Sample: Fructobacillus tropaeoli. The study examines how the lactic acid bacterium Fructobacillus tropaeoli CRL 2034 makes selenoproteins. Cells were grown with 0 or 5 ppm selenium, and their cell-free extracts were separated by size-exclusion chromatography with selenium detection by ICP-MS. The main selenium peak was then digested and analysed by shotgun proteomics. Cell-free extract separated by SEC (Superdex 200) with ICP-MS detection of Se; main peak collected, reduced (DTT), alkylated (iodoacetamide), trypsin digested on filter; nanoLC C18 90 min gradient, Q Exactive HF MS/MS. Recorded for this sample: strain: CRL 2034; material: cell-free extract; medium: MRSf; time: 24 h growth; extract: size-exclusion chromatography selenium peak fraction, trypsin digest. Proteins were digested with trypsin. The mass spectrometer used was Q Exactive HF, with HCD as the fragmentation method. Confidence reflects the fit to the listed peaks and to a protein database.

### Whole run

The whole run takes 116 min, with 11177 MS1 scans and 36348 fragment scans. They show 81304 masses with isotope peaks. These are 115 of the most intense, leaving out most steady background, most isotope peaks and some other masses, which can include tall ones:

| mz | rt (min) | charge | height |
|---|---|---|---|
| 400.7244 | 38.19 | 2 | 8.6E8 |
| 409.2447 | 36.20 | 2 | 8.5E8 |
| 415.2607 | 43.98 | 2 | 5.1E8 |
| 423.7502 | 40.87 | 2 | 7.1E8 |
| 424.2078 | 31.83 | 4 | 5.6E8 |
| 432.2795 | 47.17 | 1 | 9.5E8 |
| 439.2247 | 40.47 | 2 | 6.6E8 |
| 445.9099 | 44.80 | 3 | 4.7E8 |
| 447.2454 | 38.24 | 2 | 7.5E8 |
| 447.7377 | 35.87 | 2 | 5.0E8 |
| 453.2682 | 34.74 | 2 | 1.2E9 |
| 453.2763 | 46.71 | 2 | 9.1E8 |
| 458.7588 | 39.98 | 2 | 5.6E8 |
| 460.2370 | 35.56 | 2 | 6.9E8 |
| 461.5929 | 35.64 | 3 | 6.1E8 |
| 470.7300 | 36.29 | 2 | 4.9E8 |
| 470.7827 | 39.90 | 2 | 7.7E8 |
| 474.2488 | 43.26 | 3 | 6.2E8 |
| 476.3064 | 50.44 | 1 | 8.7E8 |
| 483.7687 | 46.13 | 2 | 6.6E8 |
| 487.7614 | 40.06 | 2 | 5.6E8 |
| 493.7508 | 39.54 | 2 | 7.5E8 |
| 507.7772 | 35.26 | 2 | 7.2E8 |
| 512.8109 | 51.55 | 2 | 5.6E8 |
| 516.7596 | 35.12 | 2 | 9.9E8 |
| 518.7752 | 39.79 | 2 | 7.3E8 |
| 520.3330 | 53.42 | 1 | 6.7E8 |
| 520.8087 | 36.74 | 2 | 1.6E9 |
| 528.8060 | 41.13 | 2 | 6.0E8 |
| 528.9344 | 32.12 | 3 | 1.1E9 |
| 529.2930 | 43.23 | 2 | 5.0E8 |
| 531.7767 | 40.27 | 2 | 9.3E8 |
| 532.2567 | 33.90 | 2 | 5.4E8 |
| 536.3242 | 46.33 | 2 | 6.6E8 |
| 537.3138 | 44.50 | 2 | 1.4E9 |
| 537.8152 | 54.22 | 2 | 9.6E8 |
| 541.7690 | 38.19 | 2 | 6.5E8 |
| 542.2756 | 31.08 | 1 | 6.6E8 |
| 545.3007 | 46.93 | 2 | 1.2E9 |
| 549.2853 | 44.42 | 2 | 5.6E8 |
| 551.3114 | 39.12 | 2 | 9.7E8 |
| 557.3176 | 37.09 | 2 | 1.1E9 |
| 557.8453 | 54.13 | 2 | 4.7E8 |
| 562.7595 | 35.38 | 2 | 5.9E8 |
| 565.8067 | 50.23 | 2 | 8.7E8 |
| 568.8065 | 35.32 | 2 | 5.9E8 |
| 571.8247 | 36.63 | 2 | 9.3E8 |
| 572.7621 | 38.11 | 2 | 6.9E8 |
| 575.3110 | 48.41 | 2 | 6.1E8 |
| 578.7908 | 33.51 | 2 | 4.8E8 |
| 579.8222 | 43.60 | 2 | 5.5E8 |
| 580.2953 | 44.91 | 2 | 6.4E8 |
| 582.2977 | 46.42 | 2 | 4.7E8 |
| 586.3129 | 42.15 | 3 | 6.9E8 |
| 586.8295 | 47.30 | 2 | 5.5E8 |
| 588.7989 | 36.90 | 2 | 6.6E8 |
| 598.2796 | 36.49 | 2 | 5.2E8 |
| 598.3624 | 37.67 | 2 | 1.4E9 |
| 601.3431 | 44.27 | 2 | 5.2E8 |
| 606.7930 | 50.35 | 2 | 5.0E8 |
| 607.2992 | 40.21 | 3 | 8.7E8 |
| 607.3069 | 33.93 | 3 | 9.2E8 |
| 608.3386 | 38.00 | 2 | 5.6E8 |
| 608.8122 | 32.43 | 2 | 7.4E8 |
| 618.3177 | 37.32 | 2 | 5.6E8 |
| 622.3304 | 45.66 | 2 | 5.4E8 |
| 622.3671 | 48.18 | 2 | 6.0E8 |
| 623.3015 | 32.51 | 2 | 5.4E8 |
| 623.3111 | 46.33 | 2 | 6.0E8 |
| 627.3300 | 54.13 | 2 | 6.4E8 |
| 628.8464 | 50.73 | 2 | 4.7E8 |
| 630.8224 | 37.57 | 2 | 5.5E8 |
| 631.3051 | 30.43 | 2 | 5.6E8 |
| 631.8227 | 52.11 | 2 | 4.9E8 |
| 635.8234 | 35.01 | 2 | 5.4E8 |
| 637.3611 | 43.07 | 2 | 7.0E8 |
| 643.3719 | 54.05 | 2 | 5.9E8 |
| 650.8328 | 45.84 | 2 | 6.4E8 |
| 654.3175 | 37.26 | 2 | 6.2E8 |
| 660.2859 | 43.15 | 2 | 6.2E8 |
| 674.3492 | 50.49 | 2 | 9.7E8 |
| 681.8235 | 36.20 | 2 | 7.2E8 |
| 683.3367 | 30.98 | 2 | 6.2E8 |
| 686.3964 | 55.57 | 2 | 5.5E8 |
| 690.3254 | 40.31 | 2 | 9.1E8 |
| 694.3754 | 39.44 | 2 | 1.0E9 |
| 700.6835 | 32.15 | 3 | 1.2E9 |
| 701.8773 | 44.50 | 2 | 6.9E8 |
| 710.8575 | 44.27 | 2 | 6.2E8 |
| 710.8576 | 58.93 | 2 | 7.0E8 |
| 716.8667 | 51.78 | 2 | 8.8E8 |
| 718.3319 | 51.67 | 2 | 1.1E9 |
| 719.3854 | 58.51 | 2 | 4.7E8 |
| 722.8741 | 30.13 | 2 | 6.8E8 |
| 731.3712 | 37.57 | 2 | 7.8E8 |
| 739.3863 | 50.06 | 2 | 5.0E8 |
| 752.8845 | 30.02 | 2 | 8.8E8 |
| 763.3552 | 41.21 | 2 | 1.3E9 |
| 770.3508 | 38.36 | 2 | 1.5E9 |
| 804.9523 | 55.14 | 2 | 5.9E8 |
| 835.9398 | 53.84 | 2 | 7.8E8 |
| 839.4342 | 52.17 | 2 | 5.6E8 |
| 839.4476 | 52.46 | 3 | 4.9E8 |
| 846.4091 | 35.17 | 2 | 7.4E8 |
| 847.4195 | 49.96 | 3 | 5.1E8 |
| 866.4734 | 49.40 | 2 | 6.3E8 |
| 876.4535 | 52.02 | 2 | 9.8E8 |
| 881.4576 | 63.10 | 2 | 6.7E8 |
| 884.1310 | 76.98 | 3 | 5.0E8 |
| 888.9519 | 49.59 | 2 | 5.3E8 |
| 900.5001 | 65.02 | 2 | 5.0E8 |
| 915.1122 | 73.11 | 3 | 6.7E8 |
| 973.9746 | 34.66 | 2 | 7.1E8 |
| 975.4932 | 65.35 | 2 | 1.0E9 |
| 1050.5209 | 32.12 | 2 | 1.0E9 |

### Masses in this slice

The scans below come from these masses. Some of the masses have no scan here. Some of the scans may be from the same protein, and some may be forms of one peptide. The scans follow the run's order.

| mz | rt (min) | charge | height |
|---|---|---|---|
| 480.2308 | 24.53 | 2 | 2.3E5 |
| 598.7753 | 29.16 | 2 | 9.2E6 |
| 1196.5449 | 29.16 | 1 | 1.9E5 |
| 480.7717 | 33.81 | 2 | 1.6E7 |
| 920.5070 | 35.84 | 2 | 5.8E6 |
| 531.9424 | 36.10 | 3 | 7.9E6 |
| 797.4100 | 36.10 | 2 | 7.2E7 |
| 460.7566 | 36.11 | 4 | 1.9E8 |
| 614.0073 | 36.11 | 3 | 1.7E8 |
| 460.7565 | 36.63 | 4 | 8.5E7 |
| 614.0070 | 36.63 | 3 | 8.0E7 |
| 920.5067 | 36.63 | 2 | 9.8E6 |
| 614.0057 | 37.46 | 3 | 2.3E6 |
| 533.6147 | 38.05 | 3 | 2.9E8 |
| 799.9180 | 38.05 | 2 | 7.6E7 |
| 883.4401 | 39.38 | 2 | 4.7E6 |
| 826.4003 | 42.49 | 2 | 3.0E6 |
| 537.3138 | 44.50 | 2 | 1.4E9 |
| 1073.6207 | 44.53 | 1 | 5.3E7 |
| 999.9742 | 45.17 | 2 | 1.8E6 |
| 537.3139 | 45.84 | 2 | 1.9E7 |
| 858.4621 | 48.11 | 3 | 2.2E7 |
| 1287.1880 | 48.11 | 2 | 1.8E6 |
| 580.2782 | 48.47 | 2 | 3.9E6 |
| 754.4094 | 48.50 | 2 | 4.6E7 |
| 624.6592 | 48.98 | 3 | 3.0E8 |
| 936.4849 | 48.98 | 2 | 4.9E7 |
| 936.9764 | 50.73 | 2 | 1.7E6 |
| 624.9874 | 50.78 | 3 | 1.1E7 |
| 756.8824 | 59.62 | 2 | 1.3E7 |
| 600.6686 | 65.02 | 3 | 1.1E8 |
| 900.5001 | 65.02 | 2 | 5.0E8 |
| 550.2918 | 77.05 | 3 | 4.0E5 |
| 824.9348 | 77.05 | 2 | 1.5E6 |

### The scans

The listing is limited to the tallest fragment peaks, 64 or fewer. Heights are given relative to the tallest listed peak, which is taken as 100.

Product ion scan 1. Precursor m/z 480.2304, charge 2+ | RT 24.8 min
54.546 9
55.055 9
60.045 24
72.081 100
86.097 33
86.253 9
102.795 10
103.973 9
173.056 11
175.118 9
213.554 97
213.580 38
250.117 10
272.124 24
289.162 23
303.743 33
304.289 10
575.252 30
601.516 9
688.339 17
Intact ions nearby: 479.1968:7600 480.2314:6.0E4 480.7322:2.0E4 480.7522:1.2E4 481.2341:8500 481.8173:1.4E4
Interpreted peaks: y1 +R = 175.118; y2 +N = 289.162; y5 +GND = 575.252; y6 +I = 688.339; b2 +DG = 173.056; b3 +V = 272.124; immonium V = 72.081; immonium L/I = 86.097
Likeliest peptide: DGVIGNDNR
How sure: 99%

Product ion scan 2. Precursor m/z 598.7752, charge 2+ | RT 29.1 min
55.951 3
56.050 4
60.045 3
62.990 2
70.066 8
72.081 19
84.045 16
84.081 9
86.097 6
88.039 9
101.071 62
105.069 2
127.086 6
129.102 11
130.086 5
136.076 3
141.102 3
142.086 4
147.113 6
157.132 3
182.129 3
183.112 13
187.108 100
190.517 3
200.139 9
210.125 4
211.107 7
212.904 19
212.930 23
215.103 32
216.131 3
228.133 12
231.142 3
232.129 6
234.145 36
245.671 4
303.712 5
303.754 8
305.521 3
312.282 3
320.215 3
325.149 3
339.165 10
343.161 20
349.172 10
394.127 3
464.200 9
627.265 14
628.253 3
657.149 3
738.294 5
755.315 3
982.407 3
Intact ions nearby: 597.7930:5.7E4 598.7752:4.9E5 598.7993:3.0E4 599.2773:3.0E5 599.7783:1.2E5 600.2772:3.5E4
Interpreted peaks: y1 +K = 147.113; y2 +S = 234.145; y3 +D = 349.172; y4 +D = 464.200; y5 +Y = 627.265; y6 +Q = 755.315; b2 +DV = 215.103; b3 +Q = 343.161; y1-H2O = 129.102; y1-NH3 = 130.086; y2-H2O = 216.131; y6-NH3 = 738.294; b3-H2O = 325.149; a1 = 88.039; a2 = 187.108; internal VQ-CO = 200.139; internal VQ = 228.133; internal YDD = 394.127; immonium S = 60.045; immonium V = 72.081; immonium Q-NH3 = 84.045; immonium K-NH3 = 84.081; immonium Q = 101.071; immonium Y = 136.076
Likeliest peptide: DVQVQYDDSK
How sure: 99%

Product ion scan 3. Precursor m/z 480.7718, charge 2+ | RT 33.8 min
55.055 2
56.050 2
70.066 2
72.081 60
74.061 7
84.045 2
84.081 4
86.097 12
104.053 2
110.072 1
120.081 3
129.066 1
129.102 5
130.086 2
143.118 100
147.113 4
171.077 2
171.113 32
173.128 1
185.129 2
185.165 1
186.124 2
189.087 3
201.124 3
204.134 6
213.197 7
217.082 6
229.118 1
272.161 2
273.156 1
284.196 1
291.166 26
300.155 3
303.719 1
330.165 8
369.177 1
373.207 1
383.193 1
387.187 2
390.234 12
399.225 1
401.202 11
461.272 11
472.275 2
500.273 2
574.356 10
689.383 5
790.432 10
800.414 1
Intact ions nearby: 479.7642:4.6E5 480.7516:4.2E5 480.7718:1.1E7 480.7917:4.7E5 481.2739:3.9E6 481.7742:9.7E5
Interpreted peaks: y1 +K = 147.113; y2 +G = 204.134; y3 +S = 291.166; y4 +V = 390.234; y5 +A = 461.272; y6 +L = 574.356; y7 +D = 689.383; y8 +T = 790.432; b2 +AV = 171.113; b3 +T = 272.161; b4 +D = 387.187; b5 +L = 500.273; y1-H2O = 129.102; y1-NH3 = 130.086; y2-H2O = 186.124; y3-H2O = 273.156; y4-NH3 = 373.207; b4-H2O = 369.177; a2 = 143.118; a5 = 472.275; internal VT-CO = 173.128; internal LA = 185.129; internal TD-CO = 189.087; internal VT = 201.124; internal TD = 217.082; internal DL = 229.118; internal LAV = 284.196; internal DLA = 300.155; internal TDL = 330.165; internal DLAV = 399.225; internal TDLA = 401.202; immonium V = 72.081; immonium T = 74.061; immonium K-NH3 = 84.081; immonium L/I = 86.097
Likeliest peptide: AVTDLAVSGK
How sure: 99%

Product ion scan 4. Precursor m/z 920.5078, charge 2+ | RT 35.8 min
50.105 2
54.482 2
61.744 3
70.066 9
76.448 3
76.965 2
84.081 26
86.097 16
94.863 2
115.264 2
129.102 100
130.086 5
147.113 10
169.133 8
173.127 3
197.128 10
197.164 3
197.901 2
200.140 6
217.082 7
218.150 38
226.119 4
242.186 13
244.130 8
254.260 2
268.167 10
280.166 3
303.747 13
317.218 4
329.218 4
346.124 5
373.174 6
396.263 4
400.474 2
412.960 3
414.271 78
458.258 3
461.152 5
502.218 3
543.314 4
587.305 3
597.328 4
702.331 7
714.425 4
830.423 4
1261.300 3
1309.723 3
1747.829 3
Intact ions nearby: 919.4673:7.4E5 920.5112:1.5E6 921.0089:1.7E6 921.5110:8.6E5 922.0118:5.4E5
Interpreted peaks: y1 +K = 147.113; y2 +A = 218.150; y3 +V = 317.218; y4 +P = 414.271; y5 +E = 543.314; b2 +IK = 242.186; b3 +S = 329.218; b4 +E = 458.258; b5 +E = 587.305; b6 +D = 702.331; b7 +K = 830.423; y1-H2O = 129.102; y1-NH3 = 130.086; y2-H2O = 200.140; y4-H2O = 396.263; internal PV-CO = 169.133; internal PV = 197.128; internal SE = 217.082; internal DK = 244.130; internal PGL = 268.167; internal SEE = 346.124; internal EDK = 373.174; internal SEED = 461.152; internal EEDK = 502.218; internal PGLSLE = 597.328; immonium P = 70.066; immonium K-NH3 = 84.081; immonium L/I = 86.097
Likeliest peptide: IKSEEDKPGLSLEPVAK
How sure: 99%

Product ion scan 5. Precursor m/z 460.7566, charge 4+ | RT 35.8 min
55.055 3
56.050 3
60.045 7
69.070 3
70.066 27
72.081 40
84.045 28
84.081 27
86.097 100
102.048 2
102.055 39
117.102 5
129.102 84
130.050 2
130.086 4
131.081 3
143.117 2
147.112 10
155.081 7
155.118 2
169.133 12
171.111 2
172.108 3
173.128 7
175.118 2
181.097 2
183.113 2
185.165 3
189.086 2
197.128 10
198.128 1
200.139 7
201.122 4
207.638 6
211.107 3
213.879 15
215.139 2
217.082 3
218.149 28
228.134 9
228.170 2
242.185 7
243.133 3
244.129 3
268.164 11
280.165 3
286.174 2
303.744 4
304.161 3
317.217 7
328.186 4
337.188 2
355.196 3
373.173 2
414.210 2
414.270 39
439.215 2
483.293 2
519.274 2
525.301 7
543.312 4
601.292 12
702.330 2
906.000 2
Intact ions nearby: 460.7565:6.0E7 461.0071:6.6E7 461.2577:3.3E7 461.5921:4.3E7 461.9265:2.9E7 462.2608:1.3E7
Same neutral mass as scan 4, in a different charge state and at about the same time. The peaks in common include scan 4's b2, b6, y1, y2, y3, y4 and y5.
Interpreted peaks: y1 +K = 147.112; y2 +A = 218.149; y3 +V = 317.217; y4 +P = 414.270; y4++ = 207.638; y5 +E = 543.312; b2 +IK = 242.185; b6 = 702.330; y1-H2O = 129.102; y1-NH3 = 130.086; y2-H2O = 200.139; y2-NH3 = 201.122; y5-H2O = 525.301; internal GL-CO = 143.117; internal PG = 155.081; internal PV-CO = 169.133; internal GL = 171.111; internal SE-CO = 189.086; internal PV = 197.128; internal LE-CO = 215.139; internal SE = 217.082; internal LE = 243.133; internal DK = 244.129; internal PGL = 268.164; internal PGLS = 355.196; internal EDK = 373.173; immonium S = 60.045; immonium P = 70.066; immonium V = 72.081; immonium E-H2O = 84.045; immonium K-NH3 = 84.081; immonium L/I = 86.097; immonium E = 102.055
Likeliest peptide: IKSEEDKPGLSLEPVAK
How sure: 90%

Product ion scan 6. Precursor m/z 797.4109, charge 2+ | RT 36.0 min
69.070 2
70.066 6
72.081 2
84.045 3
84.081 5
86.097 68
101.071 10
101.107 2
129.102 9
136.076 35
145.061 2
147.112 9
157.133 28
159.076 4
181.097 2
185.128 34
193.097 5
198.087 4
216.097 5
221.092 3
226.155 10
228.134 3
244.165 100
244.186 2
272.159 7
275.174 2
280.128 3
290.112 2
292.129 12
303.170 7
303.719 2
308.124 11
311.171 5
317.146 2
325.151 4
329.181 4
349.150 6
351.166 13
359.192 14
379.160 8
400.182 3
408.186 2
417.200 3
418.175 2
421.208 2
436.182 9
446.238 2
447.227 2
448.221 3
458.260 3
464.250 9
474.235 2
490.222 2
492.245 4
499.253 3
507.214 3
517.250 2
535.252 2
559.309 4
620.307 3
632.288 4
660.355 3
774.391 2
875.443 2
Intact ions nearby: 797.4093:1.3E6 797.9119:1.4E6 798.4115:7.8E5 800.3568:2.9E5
Interpreted peaks: y1 +K = 147.112; y2 +P = 244.165; y3 +D = 359.192; y4 +V = 458.260; y5 +T = 559.309; y6 +T = 660.355; y7 +N = 774.391; y8 +T = 875.443; b2 +IA = 185.128; b3 +S = 272.159; b4 +G = 329.181; b5 +Y = 492.245; b6 +Q = 620.307; y1-H2O = 129.102; y2-H2O = 226.155; b4-H2O = 311.171; b5-H2O = 474.235; a2 = 157.133; a5 = 464.250; internal SG = 145.061; internal AS = 159.076; internal GY-CO = 193.097; internal TN-H2O = 198.087; internal TN = 216.097; internal GY = 221.092; internal QV = 228.134; internal SGY-H2O = 290.112; internal YQ = 292.129; internal SGY = 308.124; internal TNT = 317.146; internal GYQ = 349.150; internal ASGY = 379.160; internal TTVD = 417.200; internal SGYQ = 436.182; internal GYQV = 448.221; immonium P = 70.066; immonium V = 72.081; immonium Q-NH3 = 84.045; immonium K-NH3 = 84.081; immonium L/I = 86.097; immonium Q = 101.071; immonium K = 101.107; immonium Y = 136.076
Likeliest peptide: IASGYQVTNTTVDPK
How sure: 99%

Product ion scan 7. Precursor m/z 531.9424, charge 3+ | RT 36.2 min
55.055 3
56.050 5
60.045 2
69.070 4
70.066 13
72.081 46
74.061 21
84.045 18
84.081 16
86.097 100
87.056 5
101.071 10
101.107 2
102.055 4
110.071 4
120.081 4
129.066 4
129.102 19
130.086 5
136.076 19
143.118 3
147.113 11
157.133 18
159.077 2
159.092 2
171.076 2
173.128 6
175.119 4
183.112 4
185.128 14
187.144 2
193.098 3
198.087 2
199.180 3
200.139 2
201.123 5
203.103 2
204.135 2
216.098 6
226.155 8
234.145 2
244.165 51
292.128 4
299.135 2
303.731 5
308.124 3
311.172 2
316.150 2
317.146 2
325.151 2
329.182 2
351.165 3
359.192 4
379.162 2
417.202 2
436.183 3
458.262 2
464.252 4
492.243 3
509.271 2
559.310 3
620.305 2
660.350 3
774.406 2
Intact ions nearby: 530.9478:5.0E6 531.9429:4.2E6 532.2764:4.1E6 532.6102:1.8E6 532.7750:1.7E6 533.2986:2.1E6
Same neutral mass as scan 6, in a different charge state and at about the same time. The peaks in common include that scan's b6, y1, y2, y3, y4, y5, y6 and y7.
Interpreted peaks: y1 +K = 147.113; y1++ = 74.061; y2 +P = 244.165; y3 +D = 359.192; y4 +V = 458.262; y5 +T = 559.310; y6 +T = 660.350; y7 +N = 774.406; b2 +IA = 185.128; b4 +SG = 329.182; b5 +Y = 492.243; b6 +Q = 620.305; y1-H2O = 129.102; y1-NH3 = 130.086; y2-H2O = 226.155; b4-H2O = 311.172; a2 = 157.133; a5 = 464.252; internal AS = 159.077; internal VT-CO = 173.128; internal VT-H2O = 183.112; internal TN-H2O = 198.087; internal VT = 201.123; internal TT = 203.103; internal TN = 216.098; internal YQ = 292.128; internal TNT-H2O = 299.135; internal SGY = 308.124; internal TVD = 316.150; internal TNT = 317.146; internal ASGY = 379.162; internal SGYQ = 436.183; immonium S = 60.045; immonium P = 70.066; immonium V = 72.081; immonium Q-NH3 = 84.045; immonium K-NH3 = 84.081; immonium L/I = 86.097; immonium N = 87.056; immonium Q = 101.071; immonium K = 101.107; immonium Y = 136.076
Likeliest peptide: IASGYQVTNTTVDPK
How sure: 99%

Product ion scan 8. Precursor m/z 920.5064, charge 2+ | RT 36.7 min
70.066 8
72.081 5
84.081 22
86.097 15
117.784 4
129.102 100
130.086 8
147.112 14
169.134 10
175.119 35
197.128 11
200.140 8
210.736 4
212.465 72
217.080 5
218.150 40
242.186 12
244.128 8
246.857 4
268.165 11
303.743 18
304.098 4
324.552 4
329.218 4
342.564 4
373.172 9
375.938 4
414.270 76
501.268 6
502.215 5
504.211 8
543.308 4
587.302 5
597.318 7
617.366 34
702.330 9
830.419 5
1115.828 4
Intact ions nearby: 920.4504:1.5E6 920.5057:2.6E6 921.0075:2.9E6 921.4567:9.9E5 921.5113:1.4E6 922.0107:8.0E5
Same neutral mass as scan 5, in a different charge state. Shared peaks include scan 5's b2, b6, y1, y2, y4 and y5.
Interpreted peaks: y1 +K = 147.112; y2 +A = 218.150; y4 +PV = 414.270; y5 +E = 543.308; b2 +IK = 242.186; b3 +S = 329.218; b5 +EE = 587.302; b6 +D = 702.330; b7 +K = 830.419; y1-H2O = 129.102; y1-NH3 = 130.086; y2-H2O = 200.140; internal PGL = 268.165; internal EDK = 373.172; internal EEDK = 502.215; immonium P = 70.066; immonium V = 72.081; immonium K-NH3 = 84.081; immonium L/I = 86.097
Likeliest peptide: IKSEEDKPGLSLEPVAK
How sure: 99%

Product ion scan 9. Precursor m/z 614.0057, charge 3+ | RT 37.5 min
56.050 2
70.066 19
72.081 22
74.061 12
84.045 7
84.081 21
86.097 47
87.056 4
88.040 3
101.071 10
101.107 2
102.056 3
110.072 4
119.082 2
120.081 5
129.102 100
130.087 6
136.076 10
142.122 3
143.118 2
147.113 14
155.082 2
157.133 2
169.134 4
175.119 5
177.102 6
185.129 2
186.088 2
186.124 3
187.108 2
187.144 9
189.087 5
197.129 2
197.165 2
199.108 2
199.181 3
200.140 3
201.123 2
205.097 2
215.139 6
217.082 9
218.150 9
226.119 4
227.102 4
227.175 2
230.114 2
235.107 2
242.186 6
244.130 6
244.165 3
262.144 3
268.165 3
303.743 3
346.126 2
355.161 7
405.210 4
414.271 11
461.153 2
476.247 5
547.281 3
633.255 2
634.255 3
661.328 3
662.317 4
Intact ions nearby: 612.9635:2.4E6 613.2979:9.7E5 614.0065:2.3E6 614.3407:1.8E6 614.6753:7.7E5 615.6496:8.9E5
The same neutral mass as scan 5, at another charge, but 2 min later. Shared peaks include that scan's b2, y1, y2 and y4.
Interpreted peaks: y1 +K = 147.113; y1++ = 74.061; y2 +A = 218.150; y4 +PV = 414.271; b2 +IK = 242.186; y1-H2O = 129.102; y1-NH3 = 130.087; y2-H2O = 200.140; y2-NH3 = 201.123; internal PGL = 268.165; internal SEE = 346.126; internal SEED = 461.153; immonium P = 70.066; immonium V = 72.081; immonium E-H2O = 84.045; immonium K-NH3 = 84.081; immonium L/I = 86.097; immonium D = 88.040; immonium K = 101.107; immonium E = 102.056
Likeliest peptide: IKSEEDKPGLSLEPVAK
How sure: 90%
Apparently also in the isolation window: LTPEQYDVTQNAATER (3+), giving y1 = 175.119; b2 = 215.139; y3 = 405.210; y4 = 476.247; y5 = 547.281; y6 = 661.328

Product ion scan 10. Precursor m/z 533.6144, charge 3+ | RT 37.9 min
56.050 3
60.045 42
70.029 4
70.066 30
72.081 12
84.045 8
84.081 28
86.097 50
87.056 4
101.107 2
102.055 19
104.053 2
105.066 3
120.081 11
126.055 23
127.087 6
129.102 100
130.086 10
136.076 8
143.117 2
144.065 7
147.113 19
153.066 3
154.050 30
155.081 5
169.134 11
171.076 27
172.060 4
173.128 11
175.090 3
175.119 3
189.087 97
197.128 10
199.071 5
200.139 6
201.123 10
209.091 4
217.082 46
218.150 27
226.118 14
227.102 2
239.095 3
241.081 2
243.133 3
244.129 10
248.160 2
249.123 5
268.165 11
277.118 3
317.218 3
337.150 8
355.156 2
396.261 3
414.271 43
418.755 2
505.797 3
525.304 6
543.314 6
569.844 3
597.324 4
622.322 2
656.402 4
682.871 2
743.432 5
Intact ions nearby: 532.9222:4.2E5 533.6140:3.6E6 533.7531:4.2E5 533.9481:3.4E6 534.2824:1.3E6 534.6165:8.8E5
Compared with scan 9, this peptide measures about 241.17 Da lighter. The peaks in common include scan 9's y1, y2 and y4.
Interpreted peaks: y1 +K = 147.113; y2 +A = 218.150; y3 +V = 317.218; y4 +P = 414.271; y5 +E = 543.314; y6 +L = 656.402; y7 +S = 743.432; y10++ +PGL = 505.797; y11++ +K = 569.844; b2 +SE = 217.082; y1-H2O = 129.102; y1-NH3 = 130.086; y2-H2O = 200.139; y2-NH3 = 201.123; y4-H2O = 396.261; y5-H2O = 525.304; y13-H2O++ = 682.871; b2-H2O = 199.071; a1 = 60.045; a2 = 189.087; internal PG-CO = 127.087; internal PG = 155.081; internal PV-CO = 169.134; internal PV = 197.128; internal EP-H2O = 209.091; internal EP = 227.102; internal LE = 243.133; internal DK = 244.129; internal PGL = 268.165; internal PGLSLE = 597.324; immonium P = 70.066; immonium V = 72.081; immonium E-H2O = 84.045; immonium K-NH3 = 84.081; immonium L/I = 86.097; immonium K = 101.107; immonium E = 102.055
Likeliest peptide: SEEDKPGLSLEPVAK
How sure: 99%

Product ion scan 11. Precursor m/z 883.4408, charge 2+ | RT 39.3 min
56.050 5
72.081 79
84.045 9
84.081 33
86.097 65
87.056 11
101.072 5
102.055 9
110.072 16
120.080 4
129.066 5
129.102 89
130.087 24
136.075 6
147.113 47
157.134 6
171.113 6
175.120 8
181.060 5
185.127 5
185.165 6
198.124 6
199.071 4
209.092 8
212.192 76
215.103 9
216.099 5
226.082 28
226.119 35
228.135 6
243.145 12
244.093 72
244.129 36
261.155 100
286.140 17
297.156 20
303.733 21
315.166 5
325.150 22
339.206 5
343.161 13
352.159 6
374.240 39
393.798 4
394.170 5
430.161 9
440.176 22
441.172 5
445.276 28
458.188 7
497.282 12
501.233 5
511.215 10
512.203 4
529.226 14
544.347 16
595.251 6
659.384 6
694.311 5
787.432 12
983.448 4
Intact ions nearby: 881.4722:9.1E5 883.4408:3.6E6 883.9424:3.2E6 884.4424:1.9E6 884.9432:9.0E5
Interpreted peaks: y1 +K = 147.113; y2 +N = 261.155; y3 +L = 374.240; y4 +A = 445.276; y5 +V = 544.347; y8 +GAD = 787.432; b2 +EN = 244.093; b3 +V = 343.161; b4 +D = 458.188; b5 +A = 529.226; y1-H2O = 129.102; y1-NH3 = 130.087; y2-H2O = 243.145; y2-NH3 = 244.129; b2-H2O = 226.082; b3-H2O = 325.150; b4-H2O = 440.176; b5-H2O = 511.215; b5-NH3 = 512.203; a1 = 102.055; a2 = 216.099; a3 = 315.166; a5 = 501.233; internal GA-CO = 101.072; internal GA = 129.066; internal AL-CO = 157.134; internal AV = 171.113; internal AL = 185.127; internal VD = 215.103; internal LN = 228.135; internal VDA = 286.140; internal VDH = 352.159; immonium V = 72.081; immonium E-H2O = 84.045; immonium K-NH3 = 84.081; immonium L/I = 86.097; immonium N = 87.056; immonium H = 110.072
Likeliest peptide: ENVDAVDHVGADVALNK
How sure: 99%

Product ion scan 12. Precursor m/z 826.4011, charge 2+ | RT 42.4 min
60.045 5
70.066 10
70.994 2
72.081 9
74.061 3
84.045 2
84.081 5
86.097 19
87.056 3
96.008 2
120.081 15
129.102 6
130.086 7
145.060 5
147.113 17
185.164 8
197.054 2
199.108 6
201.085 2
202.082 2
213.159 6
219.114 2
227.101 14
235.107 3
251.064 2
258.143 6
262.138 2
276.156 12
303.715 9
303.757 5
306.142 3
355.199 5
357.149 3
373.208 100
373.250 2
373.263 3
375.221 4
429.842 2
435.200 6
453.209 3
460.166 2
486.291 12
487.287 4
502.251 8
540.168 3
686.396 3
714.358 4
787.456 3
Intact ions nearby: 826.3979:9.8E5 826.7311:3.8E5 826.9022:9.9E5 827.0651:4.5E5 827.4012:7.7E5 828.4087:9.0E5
Interpreted peaks: y1 +K = 147.113; y2 +E = 276.156; y3 +P = 373.208; y4 +L = 486.291; y7 +TSL = 787.456; b2 +SG = 145.060; y1-H2O = 129.102; y1-NH3 = 130.086; y2-H2O = 258.143; y3-H2O = 355.199; a1 = 60.045; internal PE-CO = 199.108; internal SN = 202.082; internal PE = 227.101; internal NNQ = 357.149; immonium P = 70.066; immonium T = 74.061; immonium E-H2O = 84.045; immonium K-NH3 = 84.081; immonium L/I = 86.097; immonium N = 87.056
Likeliest peptide: SGSNNNQYTSLLPEK
How sure: 99%

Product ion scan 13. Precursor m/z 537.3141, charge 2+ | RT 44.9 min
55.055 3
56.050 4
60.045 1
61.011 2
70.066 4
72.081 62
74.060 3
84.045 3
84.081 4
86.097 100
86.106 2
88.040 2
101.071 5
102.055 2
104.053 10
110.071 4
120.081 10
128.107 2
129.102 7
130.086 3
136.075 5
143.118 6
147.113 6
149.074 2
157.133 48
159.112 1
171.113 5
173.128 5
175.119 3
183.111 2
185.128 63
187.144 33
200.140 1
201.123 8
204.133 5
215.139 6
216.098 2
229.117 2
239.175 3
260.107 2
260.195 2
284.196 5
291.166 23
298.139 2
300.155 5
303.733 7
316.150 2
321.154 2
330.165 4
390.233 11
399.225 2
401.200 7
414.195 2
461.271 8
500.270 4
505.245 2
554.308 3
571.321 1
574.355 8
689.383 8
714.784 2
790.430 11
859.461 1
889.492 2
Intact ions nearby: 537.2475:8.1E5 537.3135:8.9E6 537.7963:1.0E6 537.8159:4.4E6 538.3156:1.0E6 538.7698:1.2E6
Compared with scan 3, the neutral mass is about 113.08 Da heavier. The peaks in common include that scan's y1, y2, y3, y4, y5, y6, y7 and y8. Moved by the same mass: scan 3's b2 to 284.196 (b3 here), b4 to 500.270 (b5 here).
Interpreted peaks: y1 +K = 147.113; y2 +G = 204.133; y3 +S = 291.166; y4 +V = 390.233; y5 +A = 461.271; y6 +L = 574.355; y7 +D = 689.383; y8 +T = 790.430; y9 +V = 889.492; b2 +LA = 185.128; b3 +V = 284.196; b5 +TD = 500.270; y1-H2O = 129.102; y1-NH3 = 130.086; a2 = 157.133; internal AV-CO = 143.118; internal AV = 171.113; internal VT-CO = 173.128; internal VT-H2O = 183.111; internal VT = 201.123; internal DL = 229.117; internal VTD-H2O = 298.139; internal DLA = 300.155; internal VTD = 316.150; internal TDL = 330.165; internal DLAV = 399.225; internal TDLA = 401.200; immonium S = 60.045; immonium V = 72.081; immonium T = 74.060; immonium K-NH3 = 84.081; immonium L/I = 86.097; immonium D = 88.040
Likeliest peptide: LAVTDLAVSGK
How sure: 99%

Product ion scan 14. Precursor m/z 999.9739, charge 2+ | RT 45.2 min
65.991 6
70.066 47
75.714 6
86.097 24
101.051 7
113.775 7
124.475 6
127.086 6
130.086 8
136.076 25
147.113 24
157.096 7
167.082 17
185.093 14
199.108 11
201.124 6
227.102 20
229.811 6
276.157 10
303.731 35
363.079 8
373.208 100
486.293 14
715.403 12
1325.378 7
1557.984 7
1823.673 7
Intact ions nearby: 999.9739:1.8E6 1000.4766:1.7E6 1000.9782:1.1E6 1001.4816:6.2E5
Relative to scan 12, the neutral mass is about 347.15 Da heavier. Recurring here: scan 12's y1, y2, y3 and y4.
Interpreted peaks: y1 +K = 147.113; y2 +E = 276.157; y3 +P = 373.208; y4 +L = 486.293; b2 +PS = 185.093; y1-NH3 = 130.086; b2-H2O = 167.082; a2 = 157.096; internal PE-CO = 199.108; internal SL = 201.124; internal PE = 227.102; immonium P = 70.066; immonium L/I = 86.097; immonium Y = 136.076
Likeliest peptide: PSYSGSNNNQYTSLLPEK
How sure: 90%

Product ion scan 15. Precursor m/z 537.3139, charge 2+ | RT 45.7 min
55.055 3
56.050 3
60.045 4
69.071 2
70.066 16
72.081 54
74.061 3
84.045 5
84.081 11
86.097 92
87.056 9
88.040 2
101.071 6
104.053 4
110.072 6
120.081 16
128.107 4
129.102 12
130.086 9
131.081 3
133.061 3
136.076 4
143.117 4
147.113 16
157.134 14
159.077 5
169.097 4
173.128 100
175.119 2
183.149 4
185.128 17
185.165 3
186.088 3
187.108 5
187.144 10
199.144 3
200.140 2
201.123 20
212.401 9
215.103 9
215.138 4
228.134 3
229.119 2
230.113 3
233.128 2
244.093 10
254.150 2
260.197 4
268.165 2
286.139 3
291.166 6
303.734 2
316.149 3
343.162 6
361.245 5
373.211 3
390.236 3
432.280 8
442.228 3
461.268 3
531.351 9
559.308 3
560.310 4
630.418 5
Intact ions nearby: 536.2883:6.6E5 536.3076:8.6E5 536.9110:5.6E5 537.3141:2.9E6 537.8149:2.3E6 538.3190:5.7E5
Same precursor as scan 13. Shared peaks include that scan's b2, y1, y3, y4 and y5.
Interpreted peaks: y1 +K = 147.113; y3 +SG = 291.166; y4 +V = 390.236; y5 +A = 461.268; b2 +LA = 185.128; y1-H2O = 129.102; y1-NH3 = 130.086; y2-NH3 = 187.108; y4-NH3 = 373.211; a2 = 157.134; internal VTD = 316.149; immonium S = 60.045; immonium V = 72.081; immonium T = 74.061; immonium K-NH3 = 84.081; immonium L/I = 86.097; immonium D = 88.040
Likeliest peptide: LAVTDLAVSGK
How sure: 99%

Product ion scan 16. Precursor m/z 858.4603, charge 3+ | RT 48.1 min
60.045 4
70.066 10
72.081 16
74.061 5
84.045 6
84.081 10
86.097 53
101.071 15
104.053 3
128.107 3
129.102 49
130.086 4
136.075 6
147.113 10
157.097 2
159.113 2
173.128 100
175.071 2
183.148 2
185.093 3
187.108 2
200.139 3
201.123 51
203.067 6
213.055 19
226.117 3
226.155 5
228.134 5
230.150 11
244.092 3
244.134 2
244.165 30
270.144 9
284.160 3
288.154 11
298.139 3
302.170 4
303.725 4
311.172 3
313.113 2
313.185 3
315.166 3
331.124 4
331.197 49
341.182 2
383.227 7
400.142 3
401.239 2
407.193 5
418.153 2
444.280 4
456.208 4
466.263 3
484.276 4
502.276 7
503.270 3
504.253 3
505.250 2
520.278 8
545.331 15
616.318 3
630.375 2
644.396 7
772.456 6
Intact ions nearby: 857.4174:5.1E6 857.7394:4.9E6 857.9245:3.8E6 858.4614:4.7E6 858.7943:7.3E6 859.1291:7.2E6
Interpreted peaks: y1 +K = 147.113; y1++ = 74.061; y2 +P = 244.165; y3 +S = 331.197; y4 +I = 444.280; y5 +T = 545.331; y6 +V = 644.396; y7 +Q = 772.456; b2 +TV = 201.123; b3 +S = 288.154; b4 +L = 401.239; b6 +TK = 630.375; y1-H2O = 129.102; y1-NH3 = 130.086; y2-H2O = 226.155; y3-H2O = 313.185; y3-H2O++ = 157.097; b3-H2O = 270.144; b4-H2O = 383.227; b5-H2O = 484.276; a2 = 173.128; internal VS-CO = 159.113; internal DS-CO = 175.071; internal PS = 185.093; internal VS = 187.108; internal VQ-CO = 200.139; internal DS = 203.067; internal VQ = 228.134; internal TK = 230.150; internal DQ = 244.092; internal SLT-H2O = 284.160; internal SLT = 302.170; internal SDQ-H2O = 313.113; internal QSV = 315.166; internal SDQ = 331.124; internal PSGV = 341.182; internal SDQS = 418.153; internal PSGVD = 456.208; immonium S = 60.045; immonium P = 70.066; immonium V = 72.081; immonium Q-NH3 = 84.045; immonium K-NH3 = 84.081; immonium L/I = 86.097; immonium Q = 101.071
Likeliest peptide: TVSLTKPSGVDSLSDQSVQVTISPK
How sure: 90%

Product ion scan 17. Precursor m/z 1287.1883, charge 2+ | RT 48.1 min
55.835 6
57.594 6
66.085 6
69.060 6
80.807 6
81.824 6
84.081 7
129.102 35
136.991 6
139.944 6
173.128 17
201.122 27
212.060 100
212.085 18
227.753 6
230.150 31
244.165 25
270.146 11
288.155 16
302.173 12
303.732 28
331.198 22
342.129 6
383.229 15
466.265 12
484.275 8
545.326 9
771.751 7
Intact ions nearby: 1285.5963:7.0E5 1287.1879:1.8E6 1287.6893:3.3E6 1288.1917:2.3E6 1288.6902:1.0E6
Same neutral mass as scan 16, at another charge and at about the same time. The peaks in common include scan 16's b2, b3, y2, y3 and y5.
Interpreted peaks: y2 +PK = 244.165; y3 +S = 331.198; y5 +TI = 545.326; b2 +TV = 201.122; b3 +S = 288.155; y1-H2O = 129.102; b3-H2O = 270.146; b4-H2O = 383.229; b5-H2O = 484.275; a2 = 173.128; internal SLT = 302.173; immonium K-NH3 = 84.081
Likeliest peptide: TVSLTKPSGVDSLSDQSVQVTISPK
How sure: 60%

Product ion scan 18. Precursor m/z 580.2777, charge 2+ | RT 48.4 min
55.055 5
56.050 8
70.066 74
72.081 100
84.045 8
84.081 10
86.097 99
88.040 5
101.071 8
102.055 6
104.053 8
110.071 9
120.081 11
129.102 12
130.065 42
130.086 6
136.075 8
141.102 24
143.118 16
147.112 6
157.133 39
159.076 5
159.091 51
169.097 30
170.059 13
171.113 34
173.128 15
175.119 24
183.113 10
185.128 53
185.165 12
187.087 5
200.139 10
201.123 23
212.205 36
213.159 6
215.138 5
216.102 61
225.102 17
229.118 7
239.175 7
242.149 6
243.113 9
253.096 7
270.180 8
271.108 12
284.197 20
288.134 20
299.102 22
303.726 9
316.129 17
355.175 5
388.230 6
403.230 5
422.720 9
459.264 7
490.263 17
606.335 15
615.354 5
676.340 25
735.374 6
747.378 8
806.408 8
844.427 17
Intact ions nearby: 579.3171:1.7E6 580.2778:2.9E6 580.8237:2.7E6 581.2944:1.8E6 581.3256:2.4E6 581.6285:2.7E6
Interpreted peaks: y1 +R = 175.119; y3 +VE = 403.230; y4 +S = 490.263; y5 +W = 676.340; y6 +A = 747.378; y7 +P = 844.427; y7++ = 422.720; b2 +WE = 316.129; a2 = 288.134; internal PAW = 355.175; immonium P = 70.066; immonium V = 72.081; immonium E-H2O = 84.045; immonium E = 102.055; immonium W = 159.091
Likeliest peptide: WEPAWSVER
How sure: 99%
Apparently also in the isolation window: ALVAAEFAVNR (2+), giving b2 = 185.128; b3 = 284.197; y3 = 388.230; y4 = 459.264; y5 = 606.335; y6 = 735.374

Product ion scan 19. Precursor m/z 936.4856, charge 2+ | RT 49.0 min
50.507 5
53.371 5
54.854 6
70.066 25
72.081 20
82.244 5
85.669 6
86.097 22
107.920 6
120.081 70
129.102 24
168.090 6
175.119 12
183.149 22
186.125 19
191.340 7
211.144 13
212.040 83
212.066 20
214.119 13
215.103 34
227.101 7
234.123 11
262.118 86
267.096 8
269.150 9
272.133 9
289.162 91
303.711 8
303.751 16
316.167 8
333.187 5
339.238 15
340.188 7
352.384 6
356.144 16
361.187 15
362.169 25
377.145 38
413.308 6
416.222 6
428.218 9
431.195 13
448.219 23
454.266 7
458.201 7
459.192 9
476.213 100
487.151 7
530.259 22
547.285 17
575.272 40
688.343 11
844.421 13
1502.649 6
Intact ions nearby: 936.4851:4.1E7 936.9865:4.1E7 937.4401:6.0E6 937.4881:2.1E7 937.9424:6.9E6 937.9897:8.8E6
Against scan 1, this peptide measures about 912.51 Da heavier. Shared peaks include scan 1's y1, y2 and y6.
Interpreted peaks: y1 +R = 175.119; y2 +N = 289.162; y6 = 688.343; y8 +GV = 844.421; b2 +VD = 215.103; b3 +F = 362.169; b4 +N = 476.213; b5 +V = 575.272; y2-NH3 = 272.133; b4-H2O = 458.201; b4-NH3 = 459.192; a4 = 448.219; a5 = 547.285; internal PI-CO = 183.149; internal NV-CO = 186.125; internal PI = 211.144; internal NV = 214.119; internal FN-CO = 234.123; internal FN = 262.118; internal PIK = 339.238; internal FNV = 361.187; internal DFN = 377.145; internal PIKD = 454.266; immonium P = 70.066; immonium V = 72.081; immonium L/I = 86.097; immonium F = 120.081
Likeliest peptide: VDFNVPIKDGVIGNDNR
How sure: 99%

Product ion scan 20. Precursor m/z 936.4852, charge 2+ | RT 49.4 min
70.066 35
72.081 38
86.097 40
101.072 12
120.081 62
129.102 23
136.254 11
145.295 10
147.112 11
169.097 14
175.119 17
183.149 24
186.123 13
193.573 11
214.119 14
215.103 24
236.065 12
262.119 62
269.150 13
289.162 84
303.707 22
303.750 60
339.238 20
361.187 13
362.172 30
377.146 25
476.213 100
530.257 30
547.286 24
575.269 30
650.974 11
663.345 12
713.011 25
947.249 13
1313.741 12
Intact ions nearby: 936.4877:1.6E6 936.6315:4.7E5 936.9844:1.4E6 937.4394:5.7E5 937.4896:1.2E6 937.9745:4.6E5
The same precursor as scan 19 and at about the same time. Recurring here: that scan's b2, b3, b4, y1 and y2.
Interpreted peaks: y1 +R = 175.119; y2 +N = 289.162; b2 +VD = 215.103; b3 +F = 362.172; b4 +N = 476.213; internal NV-CO = 186.123; internal NV = 214.119; internal FN = 262.119; internal PIK = 339.238; internal FNV = 361.187; internal DFN = 377.146; immonium P = 70.066; immonium V = 72.081; immonium L/I = 86.097; immonium F = 120.081
Likeliest peptide: VDFNVPIKDGVIGNDNR
How sure: 90%

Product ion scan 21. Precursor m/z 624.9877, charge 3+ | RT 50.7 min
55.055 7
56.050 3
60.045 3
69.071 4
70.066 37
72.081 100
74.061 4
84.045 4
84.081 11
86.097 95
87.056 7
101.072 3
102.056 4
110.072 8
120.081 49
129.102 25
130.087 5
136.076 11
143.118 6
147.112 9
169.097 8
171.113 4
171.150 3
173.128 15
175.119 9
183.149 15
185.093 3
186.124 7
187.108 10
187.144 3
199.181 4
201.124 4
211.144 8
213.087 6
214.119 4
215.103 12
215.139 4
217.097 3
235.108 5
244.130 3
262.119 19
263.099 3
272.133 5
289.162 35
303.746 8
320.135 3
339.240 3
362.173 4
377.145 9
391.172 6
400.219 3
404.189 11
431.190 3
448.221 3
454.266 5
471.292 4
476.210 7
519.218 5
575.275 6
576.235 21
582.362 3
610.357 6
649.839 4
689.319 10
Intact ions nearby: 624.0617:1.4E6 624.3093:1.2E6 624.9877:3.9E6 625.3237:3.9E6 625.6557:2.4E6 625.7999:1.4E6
Relative to scan 19, this peptide measures about 0.98 Da heavier. The peaks in common include scan 19's b2, b3, b4, b5, y1 and y2. Shifted by that mass: that scan's y6 to 689.319.
Interpreted peaks: y1 +R = 175.119; y2 +N = 289.162; y3 +D = 404.189; y4 +N[Deamidated] = 519.218; y5 +G = 576.235; y6 +I = 689.319; y12++ = 649.839; b2 +VD = 215.103; b3 +F = 362.173; b4 +N = 476.210; b5 +V = 575.275; y2-NH3 = 272.133; a2 = 187.108; a4 = 448.221; internal IG-CO = 143.118; internal IG = 171.113; internal PI-CO = 183.149; internal NV-CO = 186.124; internal PI = 211.144; internal NV = 214.119; internal KD = 244.130; internal FN = 262.119; internal PIK = 339.240; internal DFN = 377.145; internal KDGV = 400.219; internal PIKD = 454.266; internal PIKDGV = 610.357; immonium P = 70.066; immonium V = 72.081; immonium K-NH3 = 84.081; immonium L/I = 86.097; immonium N = 87.056; immonium F = 120.081
Likeliest peptide: VDFNVPIKDGVIGN[Deamidated]DNR
How sure: 99%

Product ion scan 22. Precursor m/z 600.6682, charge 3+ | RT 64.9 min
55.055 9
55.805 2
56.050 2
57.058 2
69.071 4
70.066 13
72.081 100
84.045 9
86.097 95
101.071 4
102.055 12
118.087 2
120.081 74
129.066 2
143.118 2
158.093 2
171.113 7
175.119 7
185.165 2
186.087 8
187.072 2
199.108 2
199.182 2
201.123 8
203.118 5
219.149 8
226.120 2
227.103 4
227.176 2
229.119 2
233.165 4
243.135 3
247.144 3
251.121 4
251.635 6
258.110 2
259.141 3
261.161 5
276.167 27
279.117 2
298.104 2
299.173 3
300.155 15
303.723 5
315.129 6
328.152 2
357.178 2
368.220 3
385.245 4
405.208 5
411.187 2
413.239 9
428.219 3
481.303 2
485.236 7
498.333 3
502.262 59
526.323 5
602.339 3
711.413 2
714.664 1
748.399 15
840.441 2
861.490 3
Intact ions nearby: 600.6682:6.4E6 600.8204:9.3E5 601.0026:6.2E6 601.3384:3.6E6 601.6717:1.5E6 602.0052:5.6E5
Interpreted peaks: y1 +R = 175.119; y2 +T = 276.167; y3 +E = 405.208; y4 +P = 502.262; y4++ = 251.635; y6 +FV = 748.399; y7 +I = 861.490; b2 +LG = 171.113; b3 +E = 300.155; b4 +L = 413.239; b5 +L = 526.323; b8 +GQE = 840.441; y1-NH3 = 158.093; y2-NH3 = 259.141; y4-NH3 = 485.236; a2 = 143.118; a4 = 385.245; internal GQ = 186.087; internal GE = 187.072; internal PE-CO = 199.108; internal LL-CO = 199.182; internal EV-CO = 201.123; internal FV-CO = 219.149; internal PE = 227.103; internal LL = 227.176; internal EV = 229.119; internal IF-CO = 233.165; internal EL = 243.135; internal FV = 247.144; internal QE = 258.110; internal IF = 261.161; internal LGQ = 299.173; internal GQE = 315.129; internal PET = 328.152; internal QEV = 357.178; immonium P = 70.066; immonium V = 72.081; immonium E-H2O = 84.045; immonium L/I = 86.097; immonium Q = 101.071; immonium E = 102.055; immonium F = 120.081
Likeliest peptide: LGELLGQEVIFVPETR
How sure: 99%

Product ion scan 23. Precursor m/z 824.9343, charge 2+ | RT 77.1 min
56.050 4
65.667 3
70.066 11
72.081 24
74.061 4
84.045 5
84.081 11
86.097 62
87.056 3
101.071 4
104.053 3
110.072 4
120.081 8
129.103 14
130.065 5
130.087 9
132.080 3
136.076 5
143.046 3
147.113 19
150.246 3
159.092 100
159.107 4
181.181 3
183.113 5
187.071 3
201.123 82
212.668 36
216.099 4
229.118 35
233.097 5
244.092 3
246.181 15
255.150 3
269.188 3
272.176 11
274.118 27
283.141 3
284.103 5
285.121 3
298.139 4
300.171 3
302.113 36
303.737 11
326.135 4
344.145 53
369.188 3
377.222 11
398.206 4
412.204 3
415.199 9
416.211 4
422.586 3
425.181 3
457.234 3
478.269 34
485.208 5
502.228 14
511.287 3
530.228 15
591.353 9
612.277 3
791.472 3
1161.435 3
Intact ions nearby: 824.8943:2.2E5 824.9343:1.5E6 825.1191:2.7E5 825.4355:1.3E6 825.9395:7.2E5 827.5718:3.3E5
Interpreted peaks: y1 +K = 147.113; y2 +V = 246.181; y3 +M = 377.222; y4 +T = 478.269; y5 +I = 591.353; y7 +SL = 791.472; b2 +DI = 229.118; b3 +D = 344.145; b4 +W = 530.228; y1-H2O = 129.103; y1-NH3 = 130.087; b3-H2O = 326.135; a2 = 201.123; a4 = 502.228; internal SQ = 216.099; internal TM = 233.097; internal WL-CO = 272.176; internal DW-CO = 274.118; internal WL = 300.171; internal DW = 302.113; internal IDW = 415.199; internal LSQS = 416.211; immonium V = 72.081; immonium T = 74.061; immonium Q-NH3 = 84.045; immonium K-NH3 = 84.081; immonium L/I = 86.097; immonium Q = 101.071; immonium M = 104.053; immonium W = 159.092
Likeliest peptide: DIDWLSQSLITMVK
How sure: 99%

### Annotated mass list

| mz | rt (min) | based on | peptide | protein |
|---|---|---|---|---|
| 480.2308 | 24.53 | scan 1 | DGVIGNDNR | pgk |
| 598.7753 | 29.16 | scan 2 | DVQVQYDDSK | YbbR-like protein (A0A3F3HEQ9) |
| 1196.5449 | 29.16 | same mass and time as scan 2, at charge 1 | DVQVQYDDSK | YbbR-like protein (A0A3F3HEQ9) |
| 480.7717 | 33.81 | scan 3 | AVTDLAVSGK | pgk |
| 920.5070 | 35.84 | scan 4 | IKSEEDKPGLSLEPVAK | pgk |
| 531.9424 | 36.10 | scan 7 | IASGYQVTNTTVDPK | YbbR-like protein (A0A3F3HEQ9) |
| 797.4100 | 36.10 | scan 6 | IASGYQVTNTTVDPK | YbbR-like protein (A0A3F3HEQ9) |
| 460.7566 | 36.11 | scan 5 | IKSEEDKPGLSLEPVAK | pgk |
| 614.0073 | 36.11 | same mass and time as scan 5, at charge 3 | IKSEEDKPGLSLEPVAK | pgk |
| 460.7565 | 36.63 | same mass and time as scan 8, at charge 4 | IKSEEDKPGLSLEPVAK | pgk |
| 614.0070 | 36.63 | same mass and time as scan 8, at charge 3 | IKSEEDKPGLSLEPVAK | pgk |
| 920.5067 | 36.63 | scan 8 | IKSEEDKPGLSLEPVAK | pgk |
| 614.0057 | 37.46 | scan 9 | IKSEEDKPGLSLEPVAK | pgk |
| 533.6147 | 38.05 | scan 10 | SEEDKPGLSLEPVAK | pgk |
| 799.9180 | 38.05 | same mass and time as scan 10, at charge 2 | SEEDKPGLSLEPVAK | pgk |
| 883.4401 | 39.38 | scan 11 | ENVDAVDHVGADVALNK | YbbR-like protein (A0A3F3HEQ9) |
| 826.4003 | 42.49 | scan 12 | SGSNNNQYTSLLPEK | YbbR-like protein (A0A3F3HEQ9) |
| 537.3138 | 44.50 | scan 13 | LAVTDLAVSGK | pgk |
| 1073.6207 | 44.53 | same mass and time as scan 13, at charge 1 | LAVTDLAVSGK | pgk |
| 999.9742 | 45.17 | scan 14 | PSYSGSNNNQYTSLLPEK | YbbR-like protein (A0A3F3HEQ9) |
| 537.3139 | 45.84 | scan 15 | LAVTDLAVSGK | pgk |
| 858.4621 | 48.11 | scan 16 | TVSLTKPSGVDSLSDQSVQVTISPK | YbbR-like protein (A0A3F3HEQ9) |
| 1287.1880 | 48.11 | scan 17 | TVSLTKPSGVDSLSDQSVQVTISPK (uncertain) | YbbR-like protein (A0A3F3HEQ9), if the peptide is right |
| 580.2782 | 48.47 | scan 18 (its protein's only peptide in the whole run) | WEPAWSVER | Metal-sulfur cluster biosynthetic enzyme (PaaD) (A0ABM9MZI8) (rests on one peptide) |
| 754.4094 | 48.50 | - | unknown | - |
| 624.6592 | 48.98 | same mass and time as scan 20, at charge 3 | VDFNVPIKDGVIGNDNR | pgk |
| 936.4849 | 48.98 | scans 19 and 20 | VDFNVPIKDGVIGNDNR | pgk |
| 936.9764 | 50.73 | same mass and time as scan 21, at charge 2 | VDFNVPIKDGVIGN[Deamidated]DNR | pgk |
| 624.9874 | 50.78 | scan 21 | VDFNVPIKDGVIGN[Deamidated]DNR | pgk |
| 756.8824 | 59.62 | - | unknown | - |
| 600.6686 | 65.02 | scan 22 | LGELLGQEVIFVPETR | pgk |
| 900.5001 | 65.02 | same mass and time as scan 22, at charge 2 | LGELLGQEVIFVPETR | pgk |
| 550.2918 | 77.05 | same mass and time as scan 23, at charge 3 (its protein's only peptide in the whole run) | DIDWLSQSLITMVK | RCK domain (TrkA) (A0ABM9MT82) (rests on one peptide) |
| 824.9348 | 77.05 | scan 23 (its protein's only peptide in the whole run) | DIDWLSQSLITMVK | RCK domain (TrkA) (A0ABM9MT82) (rests on one peptide) |

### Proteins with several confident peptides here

- Scans 1, 3, 4, 5, 8, 9, 10, 13, 15, 19, 20, 21 and 22: 7 peptides of Phosphoglycerate kinase (pgk, A0A3F3H4C0). These scans cover residues 4-14, 20-36, 63-79 and 81-96 of its 405 residues.
- Scans 2, 6, 7, 11, 12, 14 and 16: 6 peptides of YbbR-like protein (FTRO_0022140, A0A3F3HEQ9). These scans cover residues 31-48, 143-167, 176-192 and 315-339 of its 340 residues. Scan 17 may belong here too.